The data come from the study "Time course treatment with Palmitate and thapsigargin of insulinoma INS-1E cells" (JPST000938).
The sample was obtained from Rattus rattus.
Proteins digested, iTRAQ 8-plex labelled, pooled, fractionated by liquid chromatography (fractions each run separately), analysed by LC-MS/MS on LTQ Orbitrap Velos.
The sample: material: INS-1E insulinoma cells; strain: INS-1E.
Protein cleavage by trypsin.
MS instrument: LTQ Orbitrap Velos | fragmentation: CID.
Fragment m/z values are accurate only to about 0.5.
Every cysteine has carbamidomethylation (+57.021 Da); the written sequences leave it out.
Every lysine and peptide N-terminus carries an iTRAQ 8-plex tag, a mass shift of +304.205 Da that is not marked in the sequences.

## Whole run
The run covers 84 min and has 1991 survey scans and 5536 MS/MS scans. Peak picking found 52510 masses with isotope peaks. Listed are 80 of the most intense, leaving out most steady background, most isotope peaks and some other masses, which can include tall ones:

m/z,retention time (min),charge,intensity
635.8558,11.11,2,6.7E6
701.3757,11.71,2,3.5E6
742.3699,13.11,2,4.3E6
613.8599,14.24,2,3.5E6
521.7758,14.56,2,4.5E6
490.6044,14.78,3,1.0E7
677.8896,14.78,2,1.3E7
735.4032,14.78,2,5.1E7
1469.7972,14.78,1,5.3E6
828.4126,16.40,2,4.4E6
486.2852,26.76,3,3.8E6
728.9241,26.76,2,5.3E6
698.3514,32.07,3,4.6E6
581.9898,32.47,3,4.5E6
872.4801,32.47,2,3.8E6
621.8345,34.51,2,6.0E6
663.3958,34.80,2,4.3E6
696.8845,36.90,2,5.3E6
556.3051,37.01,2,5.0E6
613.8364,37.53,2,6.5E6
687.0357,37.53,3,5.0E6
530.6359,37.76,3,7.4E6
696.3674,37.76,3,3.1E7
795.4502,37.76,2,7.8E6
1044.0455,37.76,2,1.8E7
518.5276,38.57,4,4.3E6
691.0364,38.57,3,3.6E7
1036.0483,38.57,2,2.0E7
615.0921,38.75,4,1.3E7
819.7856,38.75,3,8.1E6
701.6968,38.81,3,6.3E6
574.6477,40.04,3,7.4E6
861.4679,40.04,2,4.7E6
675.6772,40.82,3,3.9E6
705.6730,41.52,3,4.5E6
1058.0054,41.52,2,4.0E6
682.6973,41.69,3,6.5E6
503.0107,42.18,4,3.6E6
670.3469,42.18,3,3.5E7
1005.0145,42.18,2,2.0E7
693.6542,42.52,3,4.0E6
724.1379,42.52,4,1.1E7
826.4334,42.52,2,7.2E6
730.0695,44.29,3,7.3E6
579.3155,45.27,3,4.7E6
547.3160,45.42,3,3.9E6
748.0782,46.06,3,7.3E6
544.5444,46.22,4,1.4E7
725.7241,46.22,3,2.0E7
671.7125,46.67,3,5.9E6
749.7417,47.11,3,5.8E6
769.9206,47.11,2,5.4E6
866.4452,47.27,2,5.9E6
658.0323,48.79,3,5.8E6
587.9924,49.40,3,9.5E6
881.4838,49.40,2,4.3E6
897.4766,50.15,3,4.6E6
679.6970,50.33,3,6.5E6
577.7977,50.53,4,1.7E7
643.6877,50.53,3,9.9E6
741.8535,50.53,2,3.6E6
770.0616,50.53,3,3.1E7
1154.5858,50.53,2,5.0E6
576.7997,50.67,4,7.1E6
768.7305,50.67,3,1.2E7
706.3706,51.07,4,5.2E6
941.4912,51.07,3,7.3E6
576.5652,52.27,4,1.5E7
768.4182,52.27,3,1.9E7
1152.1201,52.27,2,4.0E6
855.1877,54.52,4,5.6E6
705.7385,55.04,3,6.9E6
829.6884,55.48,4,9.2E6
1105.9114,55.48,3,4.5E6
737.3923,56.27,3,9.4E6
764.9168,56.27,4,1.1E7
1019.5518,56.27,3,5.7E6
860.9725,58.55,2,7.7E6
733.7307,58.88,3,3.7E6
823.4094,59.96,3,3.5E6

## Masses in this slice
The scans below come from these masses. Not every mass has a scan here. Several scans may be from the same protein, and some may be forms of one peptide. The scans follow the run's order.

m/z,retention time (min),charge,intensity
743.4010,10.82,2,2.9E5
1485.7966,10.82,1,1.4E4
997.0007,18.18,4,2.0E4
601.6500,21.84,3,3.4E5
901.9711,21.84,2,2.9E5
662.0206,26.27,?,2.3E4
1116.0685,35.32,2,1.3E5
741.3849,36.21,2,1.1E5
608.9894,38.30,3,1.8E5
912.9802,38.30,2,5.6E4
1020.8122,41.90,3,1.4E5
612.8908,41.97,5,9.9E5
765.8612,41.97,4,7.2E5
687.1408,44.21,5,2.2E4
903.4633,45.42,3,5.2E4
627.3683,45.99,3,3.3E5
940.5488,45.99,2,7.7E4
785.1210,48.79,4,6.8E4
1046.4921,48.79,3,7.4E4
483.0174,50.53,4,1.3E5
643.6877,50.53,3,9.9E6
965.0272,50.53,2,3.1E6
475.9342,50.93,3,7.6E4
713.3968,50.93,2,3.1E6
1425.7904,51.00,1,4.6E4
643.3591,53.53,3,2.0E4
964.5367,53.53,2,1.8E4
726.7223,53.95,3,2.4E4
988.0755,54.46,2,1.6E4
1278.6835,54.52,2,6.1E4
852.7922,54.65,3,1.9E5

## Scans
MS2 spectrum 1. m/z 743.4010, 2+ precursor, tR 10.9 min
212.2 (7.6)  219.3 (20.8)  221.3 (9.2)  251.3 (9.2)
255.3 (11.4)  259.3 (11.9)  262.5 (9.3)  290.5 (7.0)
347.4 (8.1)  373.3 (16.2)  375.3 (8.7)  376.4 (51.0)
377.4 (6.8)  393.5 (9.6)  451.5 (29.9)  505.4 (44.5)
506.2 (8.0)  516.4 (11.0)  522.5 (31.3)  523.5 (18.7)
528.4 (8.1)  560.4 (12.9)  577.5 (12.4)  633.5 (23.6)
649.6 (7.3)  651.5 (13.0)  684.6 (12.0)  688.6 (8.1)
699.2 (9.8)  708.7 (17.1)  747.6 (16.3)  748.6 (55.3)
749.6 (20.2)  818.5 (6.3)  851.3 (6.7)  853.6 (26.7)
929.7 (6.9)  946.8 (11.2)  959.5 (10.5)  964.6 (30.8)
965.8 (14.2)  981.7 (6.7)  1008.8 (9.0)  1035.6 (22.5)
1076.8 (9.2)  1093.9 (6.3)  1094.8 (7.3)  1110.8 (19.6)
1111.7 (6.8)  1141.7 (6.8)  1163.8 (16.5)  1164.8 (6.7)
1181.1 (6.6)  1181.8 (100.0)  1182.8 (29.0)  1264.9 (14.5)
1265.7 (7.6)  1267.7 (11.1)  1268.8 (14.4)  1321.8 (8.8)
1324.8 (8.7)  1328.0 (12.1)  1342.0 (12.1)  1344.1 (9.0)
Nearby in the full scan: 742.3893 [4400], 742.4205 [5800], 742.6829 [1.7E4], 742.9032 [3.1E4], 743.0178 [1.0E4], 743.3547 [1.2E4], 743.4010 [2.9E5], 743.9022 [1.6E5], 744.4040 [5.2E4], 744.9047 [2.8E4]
Marked peaks: 376.4 [b(1)] | 377.4 [b(1) 13C] | 451.5 [y(1)] | 505.4 [b(2)] | 506.2 [b(2) 13C] | 522.5 [y(2)] | 633.5 [b(3)] | 651.5 [y(3)] | 748.6 [b(4)] | 749.6 [b(4) 13C] | 818.5 [b(5)-NH3] | 853.6 [y(5)] | 964.6 [b(6)] | 965.8 [b(6) 13C] | 981.7 [y(6)] | 1035.6 [b(7)] | 1110.8 [y(7)] | 1111.7 [y(7) 13C]
Top candidate: AEQDSEAK (confidence 0.99)

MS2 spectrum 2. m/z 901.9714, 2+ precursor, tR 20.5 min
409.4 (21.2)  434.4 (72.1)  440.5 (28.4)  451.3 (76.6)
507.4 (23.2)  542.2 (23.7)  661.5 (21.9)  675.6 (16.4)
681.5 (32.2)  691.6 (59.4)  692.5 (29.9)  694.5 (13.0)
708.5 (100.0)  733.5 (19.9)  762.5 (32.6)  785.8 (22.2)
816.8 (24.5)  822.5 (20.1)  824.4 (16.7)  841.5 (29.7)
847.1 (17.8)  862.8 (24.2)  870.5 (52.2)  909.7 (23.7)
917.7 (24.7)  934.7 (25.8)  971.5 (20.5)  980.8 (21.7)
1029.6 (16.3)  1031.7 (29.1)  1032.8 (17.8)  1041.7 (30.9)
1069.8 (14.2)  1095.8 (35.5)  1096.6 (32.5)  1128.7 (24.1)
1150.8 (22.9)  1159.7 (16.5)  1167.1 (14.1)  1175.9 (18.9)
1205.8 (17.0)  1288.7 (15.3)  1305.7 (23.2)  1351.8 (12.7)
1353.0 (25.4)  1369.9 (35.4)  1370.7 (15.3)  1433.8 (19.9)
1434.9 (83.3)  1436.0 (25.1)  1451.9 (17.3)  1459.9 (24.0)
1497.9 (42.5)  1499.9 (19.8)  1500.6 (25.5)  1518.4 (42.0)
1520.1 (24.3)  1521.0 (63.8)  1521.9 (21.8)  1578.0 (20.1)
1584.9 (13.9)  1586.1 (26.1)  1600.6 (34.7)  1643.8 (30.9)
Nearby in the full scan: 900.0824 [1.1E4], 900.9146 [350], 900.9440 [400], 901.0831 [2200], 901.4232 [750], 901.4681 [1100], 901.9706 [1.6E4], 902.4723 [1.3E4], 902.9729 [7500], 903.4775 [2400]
Marked peaks: 434.4 [b(1)] | 451.3 [y(1)] | 675.6 [b(3)] | 691.6 [y(3)-NH3] | 692.5 [y(3)-NH3 13C] | 708.5 [y(3)] | 762.5 [b(4)] | 909.7 [b(5)] | 1041.7 [y(6)] | 1095.8 [b(7)] | 1128.7 [y(7)] | 1205.8 [b(8)-H2O] | 1351.8 [y(9)-H2O] | 1369.9 [y(9)] | 1370.7 [y(9) 13C]
Top candidate: ELQSM[Oxidation]ADQEK (confidence 0.99)

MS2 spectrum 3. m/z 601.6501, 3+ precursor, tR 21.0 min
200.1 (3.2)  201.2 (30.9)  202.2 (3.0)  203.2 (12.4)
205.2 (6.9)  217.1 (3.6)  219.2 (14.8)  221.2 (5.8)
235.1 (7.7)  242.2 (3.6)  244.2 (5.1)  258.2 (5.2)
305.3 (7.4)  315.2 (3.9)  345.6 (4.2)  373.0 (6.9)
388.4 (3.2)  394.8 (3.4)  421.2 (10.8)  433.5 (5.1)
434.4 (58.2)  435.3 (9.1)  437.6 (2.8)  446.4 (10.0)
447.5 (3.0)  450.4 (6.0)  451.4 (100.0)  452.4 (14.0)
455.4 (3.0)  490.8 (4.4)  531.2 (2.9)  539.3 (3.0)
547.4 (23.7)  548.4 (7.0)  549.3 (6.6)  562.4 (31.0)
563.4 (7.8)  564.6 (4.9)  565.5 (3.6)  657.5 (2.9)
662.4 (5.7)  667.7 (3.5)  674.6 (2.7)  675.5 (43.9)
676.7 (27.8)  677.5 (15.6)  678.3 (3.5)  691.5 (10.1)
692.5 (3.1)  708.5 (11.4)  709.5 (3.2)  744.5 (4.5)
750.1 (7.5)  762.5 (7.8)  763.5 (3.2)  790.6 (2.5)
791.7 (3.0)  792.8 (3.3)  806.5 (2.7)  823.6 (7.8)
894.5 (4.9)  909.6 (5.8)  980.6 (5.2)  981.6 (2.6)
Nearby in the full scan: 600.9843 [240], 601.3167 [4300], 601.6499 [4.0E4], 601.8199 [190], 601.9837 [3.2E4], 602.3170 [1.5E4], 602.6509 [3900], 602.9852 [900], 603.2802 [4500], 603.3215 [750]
The same neutral mass as scan 2, at another charge. Recurring here: that scan's b(1), b(3), b(4), b(5), y(1) and y(3).
Marked peaks: 434.4 [b(1)] | 435.3 [b(1) 13C] | 446.4 [b(5)-H2O²⁺] | 451.4 [y(1)] | 452.4 [y(1) 13C] | 490.8 [b(6)²⁺] | 547.4 [b(2)] | 657.5 [b(3)-H2O] | 675.5 [b(3)] | 691.5 [y(3)-NH3] | 692.5 [y(3)-NH3 13C] | 708.5 [y(3)] | 709.5 [y(3) 13C] | 744.5 [b(4)-H2O] | 762.5 [b(4)] | 763.5 [b(4) 13C] | 806.5 [y(4)-NH3] | 823.6 [y(4)] | 894.5 [y(5)] | 909.6 [b(5)] | 980.6 [b(6)] | 981.6 [b(6) 13C]
Top candidate: ELQSM[Oxidation]ADQEK (confidence 0.99)

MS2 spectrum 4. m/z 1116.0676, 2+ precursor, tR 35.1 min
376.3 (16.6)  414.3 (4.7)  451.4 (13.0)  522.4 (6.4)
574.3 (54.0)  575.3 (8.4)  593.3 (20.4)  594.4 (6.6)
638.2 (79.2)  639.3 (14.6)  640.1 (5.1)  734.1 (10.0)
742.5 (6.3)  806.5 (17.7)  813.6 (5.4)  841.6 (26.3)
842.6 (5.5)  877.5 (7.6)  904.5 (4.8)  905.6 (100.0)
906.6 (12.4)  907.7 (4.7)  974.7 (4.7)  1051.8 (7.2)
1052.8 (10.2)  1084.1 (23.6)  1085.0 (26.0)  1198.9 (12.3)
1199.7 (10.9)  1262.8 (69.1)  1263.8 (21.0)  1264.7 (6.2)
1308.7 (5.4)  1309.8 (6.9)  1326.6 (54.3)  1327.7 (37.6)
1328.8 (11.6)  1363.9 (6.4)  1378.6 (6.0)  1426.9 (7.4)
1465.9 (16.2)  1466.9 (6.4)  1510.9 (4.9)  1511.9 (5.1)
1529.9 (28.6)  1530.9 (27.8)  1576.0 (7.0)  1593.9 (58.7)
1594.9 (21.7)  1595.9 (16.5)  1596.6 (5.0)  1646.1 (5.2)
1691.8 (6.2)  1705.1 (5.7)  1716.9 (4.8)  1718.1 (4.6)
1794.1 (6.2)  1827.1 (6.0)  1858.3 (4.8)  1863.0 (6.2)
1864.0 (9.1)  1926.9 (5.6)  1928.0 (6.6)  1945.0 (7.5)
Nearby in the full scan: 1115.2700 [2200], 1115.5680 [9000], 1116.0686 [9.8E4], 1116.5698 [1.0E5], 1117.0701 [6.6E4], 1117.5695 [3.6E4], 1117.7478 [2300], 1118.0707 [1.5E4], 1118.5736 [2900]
Marked peaks: 376.3 [b(1)] | 451.4 [y(1)] | 522.4 [y(2)] | 593.3 [y(3)] | 594.4 [y(3) 13C] | 638.2 [b(3)] | 639.3 [b(3) 13C] | 806.5 [b(5)] | 877.5 [a(6)] | 905.6 [b(6)] | 906.6 [b(6) 13C] | 974.7 [a(7)] | 1262.8 [b(9)-NH3] | 1263.8 [b(9)-NH3 13C] | 1308.7 [y(9)-H2O] | 1309.8 [y(9)-NH3] | 1326.6 [y(9)] | 1327.7 [y(9) 13C] | 1576.0 [y(12)-H2O] | 1593.9 [y(12)] | 1594.9 [y(12) 13C]
Top candidate: AM[Oxidation]DPAVPNM[Dioxidation]MIDAAK (confidence 0.55); or AM[Oxidation]DPAVPNMM[Dioxidation]IDAAK (confidence 0.30)
The site of the modification is ambiguous.

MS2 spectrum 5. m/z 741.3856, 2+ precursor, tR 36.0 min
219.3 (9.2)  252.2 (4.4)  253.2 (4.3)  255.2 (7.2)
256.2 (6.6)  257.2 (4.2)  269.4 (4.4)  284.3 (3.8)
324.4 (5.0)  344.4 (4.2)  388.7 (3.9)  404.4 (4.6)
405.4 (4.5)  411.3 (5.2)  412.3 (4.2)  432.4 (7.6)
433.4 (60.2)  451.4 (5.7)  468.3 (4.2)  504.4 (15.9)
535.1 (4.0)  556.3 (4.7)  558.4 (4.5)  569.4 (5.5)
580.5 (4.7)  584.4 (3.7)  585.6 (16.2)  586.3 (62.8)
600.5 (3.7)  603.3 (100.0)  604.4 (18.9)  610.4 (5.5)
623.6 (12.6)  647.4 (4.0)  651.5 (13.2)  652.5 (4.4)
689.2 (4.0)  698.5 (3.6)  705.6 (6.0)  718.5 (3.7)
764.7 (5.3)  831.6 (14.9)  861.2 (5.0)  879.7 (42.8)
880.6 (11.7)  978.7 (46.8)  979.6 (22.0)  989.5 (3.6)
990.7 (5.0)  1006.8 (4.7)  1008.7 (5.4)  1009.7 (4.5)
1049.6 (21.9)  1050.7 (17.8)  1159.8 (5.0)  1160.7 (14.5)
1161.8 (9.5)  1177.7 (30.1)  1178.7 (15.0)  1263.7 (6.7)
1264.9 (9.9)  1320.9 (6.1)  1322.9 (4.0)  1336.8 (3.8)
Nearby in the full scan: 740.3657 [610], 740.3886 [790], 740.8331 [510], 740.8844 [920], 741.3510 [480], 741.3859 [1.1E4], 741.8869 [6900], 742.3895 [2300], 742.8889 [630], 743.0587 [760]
Marked peaks: 344.4 [y(3)-NH3] | 433.4 [b(1)] | 504.4 [b(2)] | 586.3 [y(5)-NH3] | 603.3 [y(5)] | 604.4 [y(5) 13C] | 623.6 [a(3)] | 651.5 [b(3)] | 652.5 [b(3) 13C] | 718.5 [y(6)] | 764.7 [b(4)] | 831.6 [y(7)] | 879.7 [b(5)] | 880.6 [b(5) 13C] | 978.7 [y(8)] | 979.6 [y(8) 13C] | 989.5 [b(6)-H2O] | 990.7 [b(6)-NH3] | 1049.6 [y(9)] | 1050.7 [y(9) 13C]
Top candidate: QAFLDQNADR (confidence 0.99)

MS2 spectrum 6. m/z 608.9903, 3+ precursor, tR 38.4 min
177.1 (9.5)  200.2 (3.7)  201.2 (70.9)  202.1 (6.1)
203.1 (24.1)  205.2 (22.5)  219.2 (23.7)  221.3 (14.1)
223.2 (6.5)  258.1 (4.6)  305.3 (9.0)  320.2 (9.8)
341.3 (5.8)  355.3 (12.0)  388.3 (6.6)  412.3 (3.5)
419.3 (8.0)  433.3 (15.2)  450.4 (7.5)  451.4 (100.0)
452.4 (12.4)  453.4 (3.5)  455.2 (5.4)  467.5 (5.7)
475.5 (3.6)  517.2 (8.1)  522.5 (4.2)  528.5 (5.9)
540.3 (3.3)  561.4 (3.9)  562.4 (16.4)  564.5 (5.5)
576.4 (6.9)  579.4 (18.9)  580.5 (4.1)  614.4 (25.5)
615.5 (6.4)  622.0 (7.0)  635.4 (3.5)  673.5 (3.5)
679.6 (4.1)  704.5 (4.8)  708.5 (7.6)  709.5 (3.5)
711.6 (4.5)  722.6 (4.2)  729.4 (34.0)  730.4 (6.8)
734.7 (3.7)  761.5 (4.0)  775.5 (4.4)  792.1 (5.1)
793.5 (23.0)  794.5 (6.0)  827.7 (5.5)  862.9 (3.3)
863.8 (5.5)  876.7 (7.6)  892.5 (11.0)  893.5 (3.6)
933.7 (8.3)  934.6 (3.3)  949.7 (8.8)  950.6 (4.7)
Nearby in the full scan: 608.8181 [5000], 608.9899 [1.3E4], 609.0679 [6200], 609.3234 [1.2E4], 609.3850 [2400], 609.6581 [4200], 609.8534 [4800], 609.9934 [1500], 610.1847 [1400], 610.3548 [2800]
Marked peaks: 433.3 [b(1)] | 451.4 [y(1)] | 452.4 [y(1) 13C] | 467.5 [y(5)²⁺] | 517.2 [y(6)²⁺] | 614.4 [y(2)] | 615.5 [y(2) 13C] | 635.4 [b(3)] | 722.6 [b(4)] | 729.4 [y(3)] | 730.4 [y(3) 13C] | 793.5 [b(5)] | 794.5 [b(5) 13C] | 876.7 [y(4)] | 892.5 [b(6)] | 893.5 [b(6) 13C] | 933.7 [y(5)] | 934.6 [y(5) 13C] | 949.7 [b(7)] | 950.6 [b(7) 13C]
Top candidate: QDSSAVGFDYK (confidence 0.99)

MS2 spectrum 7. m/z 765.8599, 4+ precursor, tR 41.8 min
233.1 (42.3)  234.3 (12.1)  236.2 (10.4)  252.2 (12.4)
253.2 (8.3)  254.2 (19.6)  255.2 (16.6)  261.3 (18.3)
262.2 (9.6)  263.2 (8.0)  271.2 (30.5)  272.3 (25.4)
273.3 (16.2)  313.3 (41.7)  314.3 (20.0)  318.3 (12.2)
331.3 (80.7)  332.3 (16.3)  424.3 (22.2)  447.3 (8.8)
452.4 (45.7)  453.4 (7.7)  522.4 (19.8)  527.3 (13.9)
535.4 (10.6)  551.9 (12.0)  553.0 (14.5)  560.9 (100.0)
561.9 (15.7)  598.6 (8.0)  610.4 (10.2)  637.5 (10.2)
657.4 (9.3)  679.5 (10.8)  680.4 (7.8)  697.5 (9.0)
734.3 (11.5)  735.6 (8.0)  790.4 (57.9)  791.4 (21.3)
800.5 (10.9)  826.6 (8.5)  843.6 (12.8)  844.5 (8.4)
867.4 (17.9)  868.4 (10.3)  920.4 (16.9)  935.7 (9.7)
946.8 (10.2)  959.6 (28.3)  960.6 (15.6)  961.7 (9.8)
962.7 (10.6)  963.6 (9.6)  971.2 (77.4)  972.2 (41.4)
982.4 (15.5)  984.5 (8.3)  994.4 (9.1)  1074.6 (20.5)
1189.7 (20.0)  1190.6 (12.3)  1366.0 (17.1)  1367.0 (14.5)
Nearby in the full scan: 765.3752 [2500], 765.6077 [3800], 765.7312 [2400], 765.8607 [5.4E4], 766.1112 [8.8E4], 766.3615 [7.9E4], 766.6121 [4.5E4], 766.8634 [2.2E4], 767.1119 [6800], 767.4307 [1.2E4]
Marked peaks: 313.3 [y(2)-H2O] | 331.3 [y(2)] | 424.3 [a(1)] | 452.4 [b(1)] | 453.4 [b(1) 13C] | 535.4 [b(2)-H2O] | 560.9 [y(9)²⁺] | 610.4 [b(3)] | 679.5 [b(4)-H2O] | 697.5 [b(4)] | 826.6 [b(5)-H2O or b(12)-H2O²⁺] | 959.6 [b(6)] | 960.6 [b(6) 13C] | 971.2 [b(14)²⁺] | 1074.6 [b(7)] | 1189.7 [b(8)] | 1190.6 [b(8) 13C] | 1366.0 [b(21)²⁺]
Top candidate: FTGSFDDDTELHRDPYGEEVDRR (confidence 0.99)

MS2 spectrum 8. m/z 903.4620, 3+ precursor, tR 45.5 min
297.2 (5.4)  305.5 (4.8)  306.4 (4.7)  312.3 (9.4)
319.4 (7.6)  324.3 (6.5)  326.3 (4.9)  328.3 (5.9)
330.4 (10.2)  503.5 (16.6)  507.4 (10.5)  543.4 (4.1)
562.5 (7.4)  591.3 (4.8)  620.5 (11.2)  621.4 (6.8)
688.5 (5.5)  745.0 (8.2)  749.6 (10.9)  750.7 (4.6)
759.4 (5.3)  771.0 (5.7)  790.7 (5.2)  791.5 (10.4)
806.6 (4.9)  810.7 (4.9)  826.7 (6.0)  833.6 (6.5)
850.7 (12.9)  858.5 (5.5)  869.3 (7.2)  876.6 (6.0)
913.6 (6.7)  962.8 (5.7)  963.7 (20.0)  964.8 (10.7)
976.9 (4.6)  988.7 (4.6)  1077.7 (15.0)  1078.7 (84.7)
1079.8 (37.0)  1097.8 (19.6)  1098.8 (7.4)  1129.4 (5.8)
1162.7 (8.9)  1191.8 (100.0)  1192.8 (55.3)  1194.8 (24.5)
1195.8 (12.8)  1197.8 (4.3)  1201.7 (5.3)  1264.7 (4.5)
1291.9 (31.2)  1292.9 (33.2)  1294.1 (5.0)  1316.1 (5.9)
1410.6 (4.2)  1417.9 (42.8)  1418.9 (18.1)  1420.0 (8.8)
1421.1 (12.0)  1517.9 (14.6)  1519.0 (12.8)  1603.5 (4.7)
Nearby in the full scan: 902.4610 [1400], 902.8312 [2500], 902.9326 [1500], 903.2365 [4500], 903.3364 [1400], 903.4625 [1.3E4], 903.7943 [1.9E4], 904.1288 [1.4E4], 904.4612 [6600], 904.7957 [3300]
Marked peaks: 503.5 [y(4)] | 507.4 [b(2)] | 620.5 [b(3)] | 749.6 [b(4)] | 806.6 [b(12)²⁺] | 826.7 [y(7)] | 850.7 [b(5)] | 913.6 [y(8)] | 963.7 [b(6)] | 964.8 [b(6) 13C] | 1078.7 [b(7)] | 1079.8 [b(7) 13C] | 1097.8 [y(10)] | 1098.8 [y(10) 13C] | 1191.8 [b(8)] | 1192.8 [b(8) 13C] | 1194.8 [y(11)] | 1195.8 [y(11) 13C] | 1291.9 [y(12)] | 1417.9 [b(10)] | 1418.9 [b(10) 13C] | 1421.1 [y(13)] | 1517.9 [y(14)] | 1519.0 [y(14) 13C]
Top candidate: SDIETLDIPEPPPSSGHESQLR (confidence 0.99)

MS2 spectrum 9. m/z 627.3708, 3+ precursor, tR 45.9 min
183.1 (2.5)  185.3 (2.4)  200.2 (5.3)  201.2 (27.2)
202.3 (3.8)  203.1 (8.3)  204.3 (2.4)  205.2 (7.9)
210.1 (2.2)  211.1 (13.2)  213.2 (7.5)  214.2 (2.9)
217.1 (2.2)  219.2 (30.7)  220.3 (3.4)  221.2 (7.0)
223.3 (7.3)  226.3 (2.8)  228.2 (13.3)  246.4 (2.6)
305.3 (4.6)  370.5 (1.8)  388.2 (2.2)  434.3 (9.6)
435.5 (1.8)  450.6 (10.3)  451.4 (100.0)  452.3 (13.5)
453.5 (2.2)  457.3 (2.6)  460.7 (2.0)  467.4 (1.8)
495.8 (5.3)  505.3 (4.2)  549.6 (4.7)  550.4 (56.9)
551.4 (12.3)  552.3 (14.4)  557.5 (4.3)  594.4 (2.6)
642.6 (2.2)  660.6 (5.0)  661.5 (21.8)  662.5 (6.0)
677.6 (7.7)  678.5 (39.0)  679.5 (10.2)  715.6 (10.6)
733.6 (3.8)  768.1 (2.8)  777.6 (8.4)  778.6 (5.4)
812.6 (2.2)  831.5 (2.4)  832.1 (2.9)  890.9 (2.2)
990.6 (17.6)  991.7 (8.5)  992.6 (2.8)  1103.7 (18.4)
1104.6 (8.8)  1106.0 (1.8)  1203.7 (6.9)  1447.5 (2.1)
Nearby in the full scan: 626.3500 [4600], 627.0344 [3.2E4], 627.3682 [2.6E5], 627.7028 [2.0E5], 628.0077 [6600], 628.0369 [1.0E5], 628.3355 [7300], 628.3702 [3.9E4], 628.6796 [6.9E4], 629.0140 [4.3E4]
Marked peaks: 226.3 [y(1)²⁺] | 434.3 [b(1)] | 451.4 [y(1)] | 452.3 [y(1) 13C] | 495.8 [b(6)²⁺] | 505.3 [b(2)] | 550.4 [y(2)] | 551.4 [y(2) 13C] | 552.3 [b(7)²⁺] | 661.5 [y(3)-NH3] | 662.5 [y(3)-NH3 13C] | 678.5 [y(3)] | 679.5 [y(3) 13C] | 715.6 [b(10)²⁺] | 777.6 [y(4)] | 778.6 [y(4) 13C] | 990.6 [b(6)] | 991.7 [b(6) 13C] | 1103.7 [b(7)] | 1104.6 [b(7) 13C]
Top candidate: EALDEQLVQVK (confidence 0.99)

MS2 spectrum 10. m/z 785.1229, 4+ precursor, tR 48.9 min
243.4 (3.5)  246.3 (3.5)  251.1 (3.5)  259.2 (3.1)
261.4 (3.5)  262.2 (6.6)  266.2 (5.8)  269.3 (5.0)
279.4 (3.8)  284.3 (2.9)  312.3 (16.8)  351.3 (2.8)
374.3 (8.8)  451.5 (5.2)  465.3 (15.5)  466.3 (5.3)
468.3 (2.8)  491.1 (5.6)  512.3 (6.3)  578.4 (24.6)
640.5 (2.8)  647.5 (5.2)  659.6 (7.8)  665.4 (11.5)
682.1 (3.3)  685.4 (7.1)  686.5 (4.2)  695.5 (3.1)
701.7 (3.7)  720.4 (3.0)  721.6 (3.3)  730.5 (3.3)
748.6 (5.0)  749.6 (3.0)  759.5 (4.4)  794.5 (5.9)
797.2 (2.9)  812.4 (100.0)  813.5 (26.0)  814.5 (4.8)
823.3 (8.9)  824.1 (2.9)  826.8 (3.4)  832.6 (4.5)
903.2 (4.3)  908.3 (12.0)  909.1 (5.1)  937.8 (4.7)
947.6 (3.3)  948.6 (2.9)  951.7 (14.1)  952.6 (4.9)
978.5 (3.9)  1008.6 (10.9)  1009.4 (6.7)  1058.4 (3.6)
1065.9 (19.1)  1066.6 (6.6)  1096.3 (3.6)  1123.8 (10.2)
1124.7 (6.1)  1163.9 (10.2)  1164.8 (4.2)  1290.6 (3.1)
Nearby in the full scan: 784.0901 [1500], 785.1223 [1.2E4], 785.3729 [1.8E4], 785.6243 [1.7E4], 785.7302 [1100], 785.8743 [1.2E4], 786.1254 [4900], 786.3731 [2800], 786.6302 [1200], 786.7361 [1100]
Marked peaks: 465.3 [b(1)] | 466.3 [b(1) 13C] | 578.4 [b(2)] | 665.4 [b(3)] | 685.4 [y(5)] | 730.5 [y(12)²⁺] | 794.5 [b(4)-H2O] | 812.4 [b(4)] | 813.5 [b(4) 13C] | 823.3 [y(14)²⁺] | 908.3 [y(16)²⁺ or b(15)-H2O²⁺] | 951.7 [y(17)²⁺] | 1008.6 [b(6)] | 1009.4 [b(6) 13C] | 1065.9 [y(19)²⁺] | 1096.3 [b(18)²⁺] | 1123.8 [b(7)] | 1124.7 [b(7) 13C] | 1163.9 [y(21)²⁺]
Top candidate: CISM[Oxidation]PVDISGLQGGPRSDFDM[Oxidation]AYER (confidence 0.99)

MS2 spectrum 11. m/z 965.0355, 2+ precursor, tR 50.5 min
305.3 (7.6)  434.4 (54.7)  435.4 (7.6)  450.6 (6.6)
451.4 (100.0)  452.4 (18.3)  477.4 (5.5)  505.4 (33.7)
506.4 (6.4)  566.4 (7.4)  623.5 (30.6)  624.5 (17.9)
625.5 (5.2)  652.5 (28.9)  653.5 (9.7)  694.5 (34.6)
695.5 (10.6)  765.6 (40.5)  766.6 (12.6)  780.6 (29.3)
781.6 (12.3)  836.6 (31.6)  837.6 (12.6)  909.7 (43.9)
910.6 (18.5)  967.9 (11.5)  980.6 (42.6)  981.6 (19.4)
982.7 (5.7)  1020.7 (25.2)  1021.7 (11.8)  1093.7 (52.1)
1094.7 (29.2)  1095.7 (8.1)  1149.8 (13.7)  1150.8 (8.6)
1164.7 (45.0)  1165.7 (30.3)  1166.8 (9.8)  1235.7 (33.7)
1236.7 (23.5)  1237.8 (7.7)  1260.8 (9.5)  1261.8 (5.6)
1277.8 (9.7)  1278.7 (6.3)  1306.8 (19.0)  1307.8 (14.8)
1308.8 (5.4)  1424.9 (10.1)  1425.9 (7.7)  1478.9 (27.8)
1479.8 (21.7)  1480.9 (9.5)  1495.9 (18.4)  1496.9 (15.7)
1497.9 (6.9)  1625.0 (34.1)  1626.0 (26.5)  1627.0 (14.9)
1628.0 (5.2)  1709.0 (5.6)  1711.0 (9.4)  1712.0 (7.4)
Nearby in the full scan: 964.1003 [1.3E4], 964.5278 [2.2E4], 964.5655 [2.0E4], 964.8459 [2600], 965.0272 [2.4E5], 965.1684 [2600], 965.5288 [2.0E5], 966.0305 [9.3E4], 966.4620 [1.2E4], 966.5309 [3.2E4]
Marked peaks: 434.4 [b(1)] | 435.4 [b(1) 13C] | 451.4 [y(1)] | 452.4 [y(1) 13C] | 477.4 [a(2)] | 505.4 [b(2)] | 506.4 [b(2) 13C] | 566.4 [y(2)] | 623.5 [y(3)] | 652.5 [b(3)] | 653.5 [b(3) 13C] | 694.5 [y(4)] | 695.5 [y(4) 13C] | 765.6 [y(5)] | 766.6 [y(5) 13C] | 780.6 [b(4)] | 781.6 [b(4) 13C] | 836.6 [y(6)] | 837.6 [y(6) 13C] | 909.7 [b(5)] | 910.6 [b(5) 13C] | 980.6 [b(6)] | 981.6 [b(6) 13C] | 1020.7 [y(8)] | 1021.7 [y(8) 13C] | 1093.7 [b(7)] | 1094.7 [b(7) 13C] | 1149.8 [y(9)] | 1150.8 [y(9) 13C] | 1164.7 [b(8)] | 1165.7 [b(8) 13C] | 1235.7 [b(9)] | 1236.7 [b(9) 13C] | 1260.8 [y(10)-NH3] | 1261.8 [y(10)-NH3 13C] | 1277.8 [y(10)] | 1278.7 [y(10) 13C] | 1306.8 [b(10)] | 1307.8 [b(10) 13C] | 1424.9 [y(11)] | 1425.9 [y(11) 13C] | 1478.9 [b(12)] | 1479.8 [b(12) 13C] | 1495.9 [y(12)] | 1496.9 [y(12) 13C]
Top candidate: EAFQEALAAAGDK (confidence 0.90)

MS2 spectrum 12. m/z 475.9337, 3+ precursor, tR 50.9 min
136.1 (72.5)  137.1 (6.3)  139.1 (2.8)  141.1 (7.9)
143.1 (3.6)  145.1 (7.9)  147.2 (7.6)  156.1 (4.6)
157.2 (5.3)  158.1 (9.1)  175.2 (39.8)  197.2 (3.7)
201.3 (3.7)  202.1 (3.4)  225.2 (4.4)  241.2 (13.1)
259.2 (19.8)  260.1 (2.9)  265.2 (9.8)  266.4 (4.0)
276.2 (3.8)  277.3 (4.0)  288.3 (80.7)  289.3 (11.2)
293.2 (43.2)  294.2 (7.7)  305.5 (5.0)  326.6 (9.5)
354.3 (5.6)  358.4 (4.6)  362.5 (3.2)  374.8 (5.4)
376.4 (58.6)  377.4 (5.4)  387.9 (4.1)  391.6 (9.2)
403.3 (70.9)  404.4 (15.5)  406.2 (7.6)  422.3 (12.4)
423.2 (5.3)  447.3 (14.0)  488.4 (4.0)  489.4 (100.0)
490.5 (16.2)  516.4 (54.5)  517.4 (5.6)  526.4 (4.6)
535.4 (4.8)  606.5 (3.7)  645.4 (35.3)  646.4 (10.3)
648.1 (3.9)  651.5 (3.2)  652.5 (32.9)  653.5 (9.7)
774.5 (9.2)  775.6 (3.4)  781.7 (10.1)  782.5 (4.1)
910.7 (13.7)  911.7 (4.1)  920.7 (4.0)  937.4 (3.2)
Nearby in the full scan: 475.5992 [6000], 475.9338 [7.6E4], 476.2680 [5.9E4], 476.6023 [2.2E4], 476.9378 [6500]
Marked peaks: 136.1 [immonium Y] | 158.1 [y(1)-NH3] | 175.2 [y(1)] | 288.3 [y(2)] | 376.4 [b(1)] | 377.4 [b(1) 13C] | 387.9 [y(6)²⁺] | 391.6 [b(4)²⁺] | 403.3 [y(3)] | 404.4 [y(3) 13C] | 489.4 [b(2)] | 490.5 [b(2) 13C] | 516.4 [y(4)] | 517.4 [y(4) 13C] | 645.4 [y(5)] | 646.4 [y(5) 13C] | 652.5 [b(3)] | 653.5 [b(3) 13C] | 774.5 [y(6)] | 775.6 [y(6) 13C] | 781.7 [b(4)] | 782.5 [b(4) 13C] | 910.7 [b(5)] | 911.7 [b(5) 13C]
Top candidate: ALYEELDLR (confidence 0.99)

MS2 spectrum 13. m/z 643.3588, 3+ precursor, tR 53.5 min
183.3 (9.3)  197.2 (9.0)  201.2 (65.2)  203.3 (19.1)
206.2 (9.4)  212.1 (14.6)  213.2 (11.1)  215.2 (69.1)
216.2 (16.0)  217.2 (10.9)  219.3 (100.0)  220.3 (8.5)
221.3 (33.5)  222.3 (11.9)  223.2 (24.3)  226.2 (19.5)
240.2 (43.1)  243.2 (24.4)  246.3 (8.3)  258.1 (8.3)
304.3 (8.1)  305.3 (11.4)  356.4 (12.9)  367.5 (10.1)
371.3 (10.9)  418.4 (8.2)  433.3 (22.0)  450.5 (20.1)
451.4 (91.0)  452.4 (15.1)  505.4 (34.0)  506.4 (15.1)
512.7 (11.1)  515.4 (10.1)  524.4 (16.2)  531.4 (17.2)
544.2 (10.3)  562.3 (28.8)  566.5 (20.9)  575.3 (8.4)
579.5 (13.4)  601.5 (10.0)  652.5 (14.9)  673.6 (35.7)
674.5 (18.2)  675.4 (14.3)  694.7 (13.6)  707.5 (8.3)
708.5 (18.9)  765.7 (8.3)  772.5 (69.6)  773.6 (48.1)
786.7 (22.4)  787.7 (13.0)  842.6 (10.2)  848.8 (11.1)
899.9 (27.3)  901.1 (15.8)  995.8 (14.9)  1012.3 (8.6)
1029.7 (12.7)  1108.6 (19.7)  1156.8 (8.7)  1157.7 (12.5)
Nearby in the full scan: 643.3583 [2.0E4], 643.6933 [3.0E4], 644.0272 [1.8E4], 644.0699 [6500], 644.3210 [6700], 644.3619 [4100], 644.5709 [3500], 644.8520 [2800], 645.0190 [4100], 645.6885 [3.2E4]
Marked peaks: 304.3 [y(2)] | 433.3 [y(3)] | 505.4 [b(2)] | 506.4 [b(2) 13C] | 562.3 [y(4)] | 673.6 [b(4)] | 674.5 [b(4) 13C] | 772.5 [y(6)] | 786.7 [b(5)] | 787.7 [b(5) 13C] | 1029.7 [y(8)] | 1156.8 [b(8)]
Top candidate: SIPAIIEQPLEEER (confidence 0.99)

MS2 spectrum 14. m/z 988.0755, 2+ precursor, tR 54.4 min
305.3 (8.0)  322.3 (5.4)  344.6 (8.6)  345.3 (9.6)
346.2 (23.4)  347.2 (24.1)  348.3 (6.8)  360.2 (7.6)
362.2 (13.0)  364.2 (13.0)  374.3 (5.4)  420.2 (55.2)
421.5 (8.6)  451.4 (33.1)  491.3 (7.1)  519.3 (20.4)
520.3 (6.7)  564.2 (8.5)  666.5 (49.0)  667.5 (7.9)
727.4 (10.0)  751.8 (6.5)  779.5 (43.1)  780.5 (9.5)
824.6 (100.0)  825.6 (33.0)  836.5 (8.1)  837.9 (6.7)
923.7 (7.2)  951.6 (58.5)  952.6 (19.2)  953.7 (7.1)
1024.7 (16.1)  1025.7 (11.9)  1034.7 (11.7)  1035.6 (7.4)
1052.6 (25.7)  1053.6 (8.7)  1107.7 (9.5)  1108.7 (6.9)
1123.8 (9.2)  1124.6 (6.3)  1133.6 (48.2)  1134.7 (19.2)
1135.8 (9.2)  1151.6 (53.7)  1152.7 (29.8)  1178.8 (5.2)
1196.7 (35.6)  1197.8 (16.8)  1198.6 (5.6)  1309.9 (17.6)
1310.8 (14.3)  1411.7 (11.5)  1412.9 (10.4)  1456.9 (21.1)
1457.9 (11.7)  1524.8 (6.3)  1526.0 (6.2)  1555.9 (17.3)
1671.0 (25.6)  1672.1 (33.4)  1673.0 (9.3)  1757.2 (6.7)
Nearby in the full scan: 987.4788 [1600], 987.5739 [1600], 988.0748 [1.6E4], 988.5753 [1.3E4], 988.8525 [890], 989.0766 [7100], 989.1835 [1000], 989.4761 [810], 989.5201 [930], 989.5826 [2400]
Marked peaks: 420.2 [b(1)] | 451.4 [y(1)] | 491.3 [a(2)] | 519.3 [b(2)] | 520.3 [b(2) 13C] | 666.5 [b(3)] | 667.5 [b(3) 13C] | 779.5 [b(4)] | 780.5 [b(4) 13C] | 824.6 [y(4)] | 825.6 [y(4) 13C] | 836.5 [b(5)] | 923.7 [y(5)] | 951.6 [b(6)] | 952.6 [b(6) 13C] | 1024.7 [y(6)] | 1025.7 [y(6) 13C] | 1034.7 [b(7)-H2O] | 1035.6 [b(7)-H2O 13C] | 1052.6 [b(7)] | 1053.6 [b(7) 13C] | 1133.6 [b(8)-H2O] | 1134.7 [b(8)-H2O 13C] | 1151.6 [b(8)] | 1152.7 [b(8) 13C] | 1178.8 [y(8)-H2O] | 1196.7 [y(8)] | 1197.8 [y(8) 13C] | 1309.9 [y(9)] | 1310.8 [y(9) 13C] | 1411.7 [b(10)] | 1412.9 [b(10) 13C] | 1456.9 [y(10)] | 1457.9 [y(10) 13C] | 1524.8 [b(11)] | 1555.9 [y(11)]
Top candidate: DVFLGDTVPYIK (confidence 0.99)

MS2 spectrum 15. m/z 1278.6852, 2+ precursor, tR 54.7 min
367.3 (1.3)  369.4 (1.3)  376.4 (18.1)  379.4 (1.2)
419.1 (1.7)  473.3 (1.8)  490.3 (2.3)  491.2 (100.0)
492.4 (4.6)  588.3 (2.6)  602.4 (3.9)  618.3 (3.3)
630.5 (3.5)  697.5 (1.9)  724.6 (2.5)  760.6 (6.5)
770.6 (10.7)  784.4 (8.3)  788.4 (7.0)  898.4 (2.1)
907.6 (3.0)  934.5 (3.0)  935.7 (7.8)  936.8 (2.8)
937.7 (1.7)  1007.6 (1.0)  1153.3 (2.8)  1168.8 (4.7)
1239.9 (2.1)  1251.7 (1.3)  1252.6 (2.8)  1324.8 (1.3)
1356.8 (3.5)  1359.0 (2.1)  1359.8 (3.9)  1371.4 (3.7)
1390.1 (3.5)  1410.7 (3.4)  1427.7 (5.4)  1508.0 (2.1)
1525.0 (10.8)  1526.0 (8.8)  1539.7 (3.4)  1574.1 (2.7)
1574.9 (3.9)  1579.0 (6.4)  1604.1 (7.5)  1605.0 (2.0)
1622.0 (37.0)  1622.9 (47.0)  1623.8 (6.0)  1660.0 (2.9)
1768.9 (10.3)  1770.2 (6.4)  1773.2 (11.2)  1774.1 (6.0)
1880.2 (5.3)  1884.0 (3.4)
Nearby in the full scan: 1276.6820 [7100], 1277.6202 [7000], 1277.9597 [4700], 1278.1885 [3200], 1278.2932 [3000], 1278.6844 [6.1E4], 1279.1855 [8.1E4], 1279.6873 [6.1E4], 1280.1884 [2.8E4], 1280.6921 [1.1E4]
Marked peaks: 376.4 [b(1)] | 491.2 [b(2)] | 492.4 [b(2) 13C] | 588.3 [b(3)] | 630.5 [y(5)] | 760.6 [a(5)] | 770.6 [b(5)-H2O] | 784.4 [y(7)] | 788.4 [b(5)] | 907.6 [a(6)] | 935.7 [b(6)] | 936.8 [b(6) 13C] | 1168.8 [y(11)] | 1251.7 [y(12)-H2O] | 1252.6 [y(12)-NH3] | 1356.8 [y(13)] | 1410.7 [y(14)-NH3] | 1427.7 [y(14)] | 1508.0 [y(15)-NH3] | 1525.0 [y(15)] | 1526.0 [y(15) 13C] | 1604.1 [y(16)-H2O] | 1622.0 [y(16)] | 1660.0 [b(14)] | 1768.9 [y(17)] | 1773.2 [b(15)] | 1774.1 [b(15) 13C]
Top candidate: ADPSLFPPASTPSSLPGLEVNR (confidence 0.99)

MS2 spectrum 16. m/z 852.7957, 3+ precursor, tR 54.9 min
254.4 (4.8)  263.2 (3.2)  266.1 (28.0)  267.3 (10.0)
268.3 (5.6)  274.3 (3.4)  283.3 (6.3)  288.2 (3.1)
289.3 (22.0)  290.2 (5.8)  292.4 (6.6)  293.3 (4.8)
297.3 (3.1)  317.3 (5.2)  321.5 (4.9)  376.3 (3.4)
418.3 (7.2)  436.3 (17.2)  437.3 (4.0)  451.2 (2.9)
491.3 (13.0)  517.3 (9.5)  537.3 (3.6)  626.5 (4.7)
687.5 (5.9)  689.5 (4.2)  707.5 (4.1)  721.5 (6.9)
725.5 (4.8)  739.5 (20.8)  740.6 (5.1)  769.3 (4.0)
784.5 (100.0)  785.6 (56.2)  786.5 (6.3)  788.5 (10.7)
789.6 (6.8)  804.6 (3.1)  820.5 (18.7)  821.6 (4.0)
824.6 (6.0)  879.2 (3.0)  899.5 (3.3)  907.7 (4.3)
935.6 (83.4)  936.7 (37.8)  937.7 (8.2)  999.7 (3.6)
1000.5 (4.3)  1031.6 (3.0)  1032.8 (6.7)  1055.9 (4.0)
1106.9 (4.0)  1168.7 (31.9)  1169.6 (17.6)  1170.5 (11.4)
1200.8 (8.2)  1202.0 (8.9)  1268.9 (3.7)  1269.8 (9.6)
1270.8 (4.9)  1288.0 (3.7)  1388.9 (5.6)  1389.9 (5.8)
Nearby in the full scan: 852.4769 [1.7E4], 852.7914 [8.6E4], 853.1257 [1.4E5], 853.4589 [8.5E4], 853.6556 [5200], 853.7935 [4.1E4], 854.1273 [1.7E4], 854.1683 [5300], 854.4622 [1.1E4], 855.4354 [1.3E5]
The same neutral mass as scan 15, at another charge and at about the same time. The peaks in common include scan 15's b(1), b(2), b(5), y(7) and y(11).
Marked peaks: 289.3 [y(2)] | 376.3 [b(1)] | 491.3 [b(2)] | 517.3 [y(4)] | 687.5 [y(6)] | 784.5 [y(7)] | 785.6 [y(7) 13C] | 788.5 [b(5)] | 789.6 [b(5) 13C] | 935.6 [b(6) or b(16)²⁺] | 1032.8 [b(7)] | 1168.7 [y(11)] | 1169.6 [y(11) 13C] | 1200.8 [b(9)] | 1269.8 [y(12)] | 1270.8 [y(12) 13C] | 1388.9 [b(11)] | 1389.9 [b(11) 13C]
Top candidate: ADPSLFPPASTPSSLPGLEVNR (confidence 0.90)

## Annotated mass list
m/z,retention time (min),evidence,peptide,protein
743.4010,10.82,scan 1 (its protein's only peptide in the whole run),AEQDSEAK,Lactb (rests on one peptide)
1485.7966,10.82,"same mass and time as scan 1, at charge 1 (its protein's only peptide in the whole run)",AEQDSEAK,Lactb (rests on one peptide)
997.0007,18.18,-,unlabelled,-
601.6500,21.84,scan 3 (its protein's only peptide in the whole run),ELQSM[Oxidation]ADQEK,Pycr2 (rests on one peptide)
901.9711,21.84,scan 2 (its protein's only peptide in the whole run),ELQSM[Oxidation]ADQEK,Pycr2 (rests on one peptide)
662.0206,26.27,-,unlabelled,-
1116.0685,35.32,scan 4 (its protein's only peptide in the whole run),AM[Oxidation]DPAVPNM[Dioxidation]MIDAAK (site uncertain),Diaph1 (rests on one peptide)
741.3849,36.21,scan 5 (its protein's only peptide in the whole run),QAFLDQNADR,Sacs (rests on one peptide)
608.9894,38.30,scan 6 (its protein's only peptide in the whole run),QDSSAVGFDYK,a variant or close relative of Cttn (rests on one peptide)
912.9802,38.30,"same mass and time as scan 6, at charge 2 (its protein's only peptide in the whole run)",QDSSAVGFDYK,a variant or close relative of Cttn (rests on one peptide)
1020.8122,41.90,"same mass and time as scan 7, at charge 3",FTGSFDDDTELHRDPYGEEVDRR,Sec16a
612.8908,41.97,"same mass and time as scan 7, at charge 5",FTGSFDDDTELHRDPYGEEVDRR,Sec16a
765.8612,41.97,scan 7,FTGSFDDDTELHRDPYGEEVDRR,Sec16a
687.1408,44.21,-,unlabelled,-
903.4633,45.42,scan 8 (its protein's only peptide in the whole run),SDIETLDIPEPPPSSGHESQLR,Ubtd2 (rests on one peptide)
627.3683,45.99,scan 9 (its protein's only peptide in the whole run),EALDEQLVQVK,Jakmip1 (rests on one peptide)
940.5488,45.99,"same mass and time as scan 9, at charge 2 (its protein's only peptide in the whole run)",EALDEQLVQVK,Jakmip1 (rests on one peptide)
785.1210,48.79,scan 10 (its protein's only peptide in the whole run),CISM[Oxidation]PVDISGLQGGPRSDFDM[Oxidation]AYER,Pnpla6 (rests on one peptide)
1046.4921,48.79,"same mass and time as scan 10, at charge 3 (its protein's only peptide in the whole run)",CISM[Oxidation]PVDISGLQGGPRSDFDM[Oxidation]AYER,Pnpla6 (rests on one peptide)
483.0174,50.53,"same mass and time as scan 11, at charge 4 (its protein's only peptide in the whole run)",EAFQEALAAAGDK,Txn (rests on one peptide)
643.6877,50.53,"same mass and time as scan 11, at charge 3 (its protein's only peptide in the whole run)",EAFQEALAAAGDK,Txn (rests on one peptide)
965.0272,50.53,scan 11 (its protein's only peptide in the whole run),EAFQEALAAAGDK,Txn (rests on one peptide)
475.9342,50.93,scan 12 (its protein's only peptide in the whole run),ALYEELDLR,Fdps (rests on one peptide)
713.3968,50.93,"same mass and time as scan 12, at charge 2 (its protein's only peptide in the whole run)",ALYEELDLR,Fdps (rests on one peptide)
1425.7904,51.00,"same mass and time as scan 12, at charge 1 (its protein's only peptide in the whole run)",ALYEELDLR,Fdps (rests on one peptide)
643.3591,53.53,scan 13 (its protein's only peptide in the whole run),SIPAIIEQPLEEER,Ift70b (rests on one peptide)
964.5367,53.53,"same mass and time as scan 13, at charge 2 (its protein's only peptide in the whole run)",SIPAIIEQPLEEER,Ift70b (rests on one peptide)
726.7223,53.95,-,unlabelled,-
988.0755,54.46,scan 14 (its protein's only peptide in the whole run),DVFLGDTVPYIK,Pdzd8 (rests on one peptide)
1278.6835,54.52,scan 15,ADPSLFPPASTPSSLPGLEVNR,Sec16a
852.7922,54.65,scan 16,ADPSLFPPASTPSSLPGLEVNR,Sec16a

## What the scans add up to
- Scans 7, 15 and 16: 2 peptides of Protein transport protein sec16 (Sec16a, A0A8I5ZTA3, Rattus norvegicus). These scans cover residues 119-140 and 1327-1349 of its 2366 residues.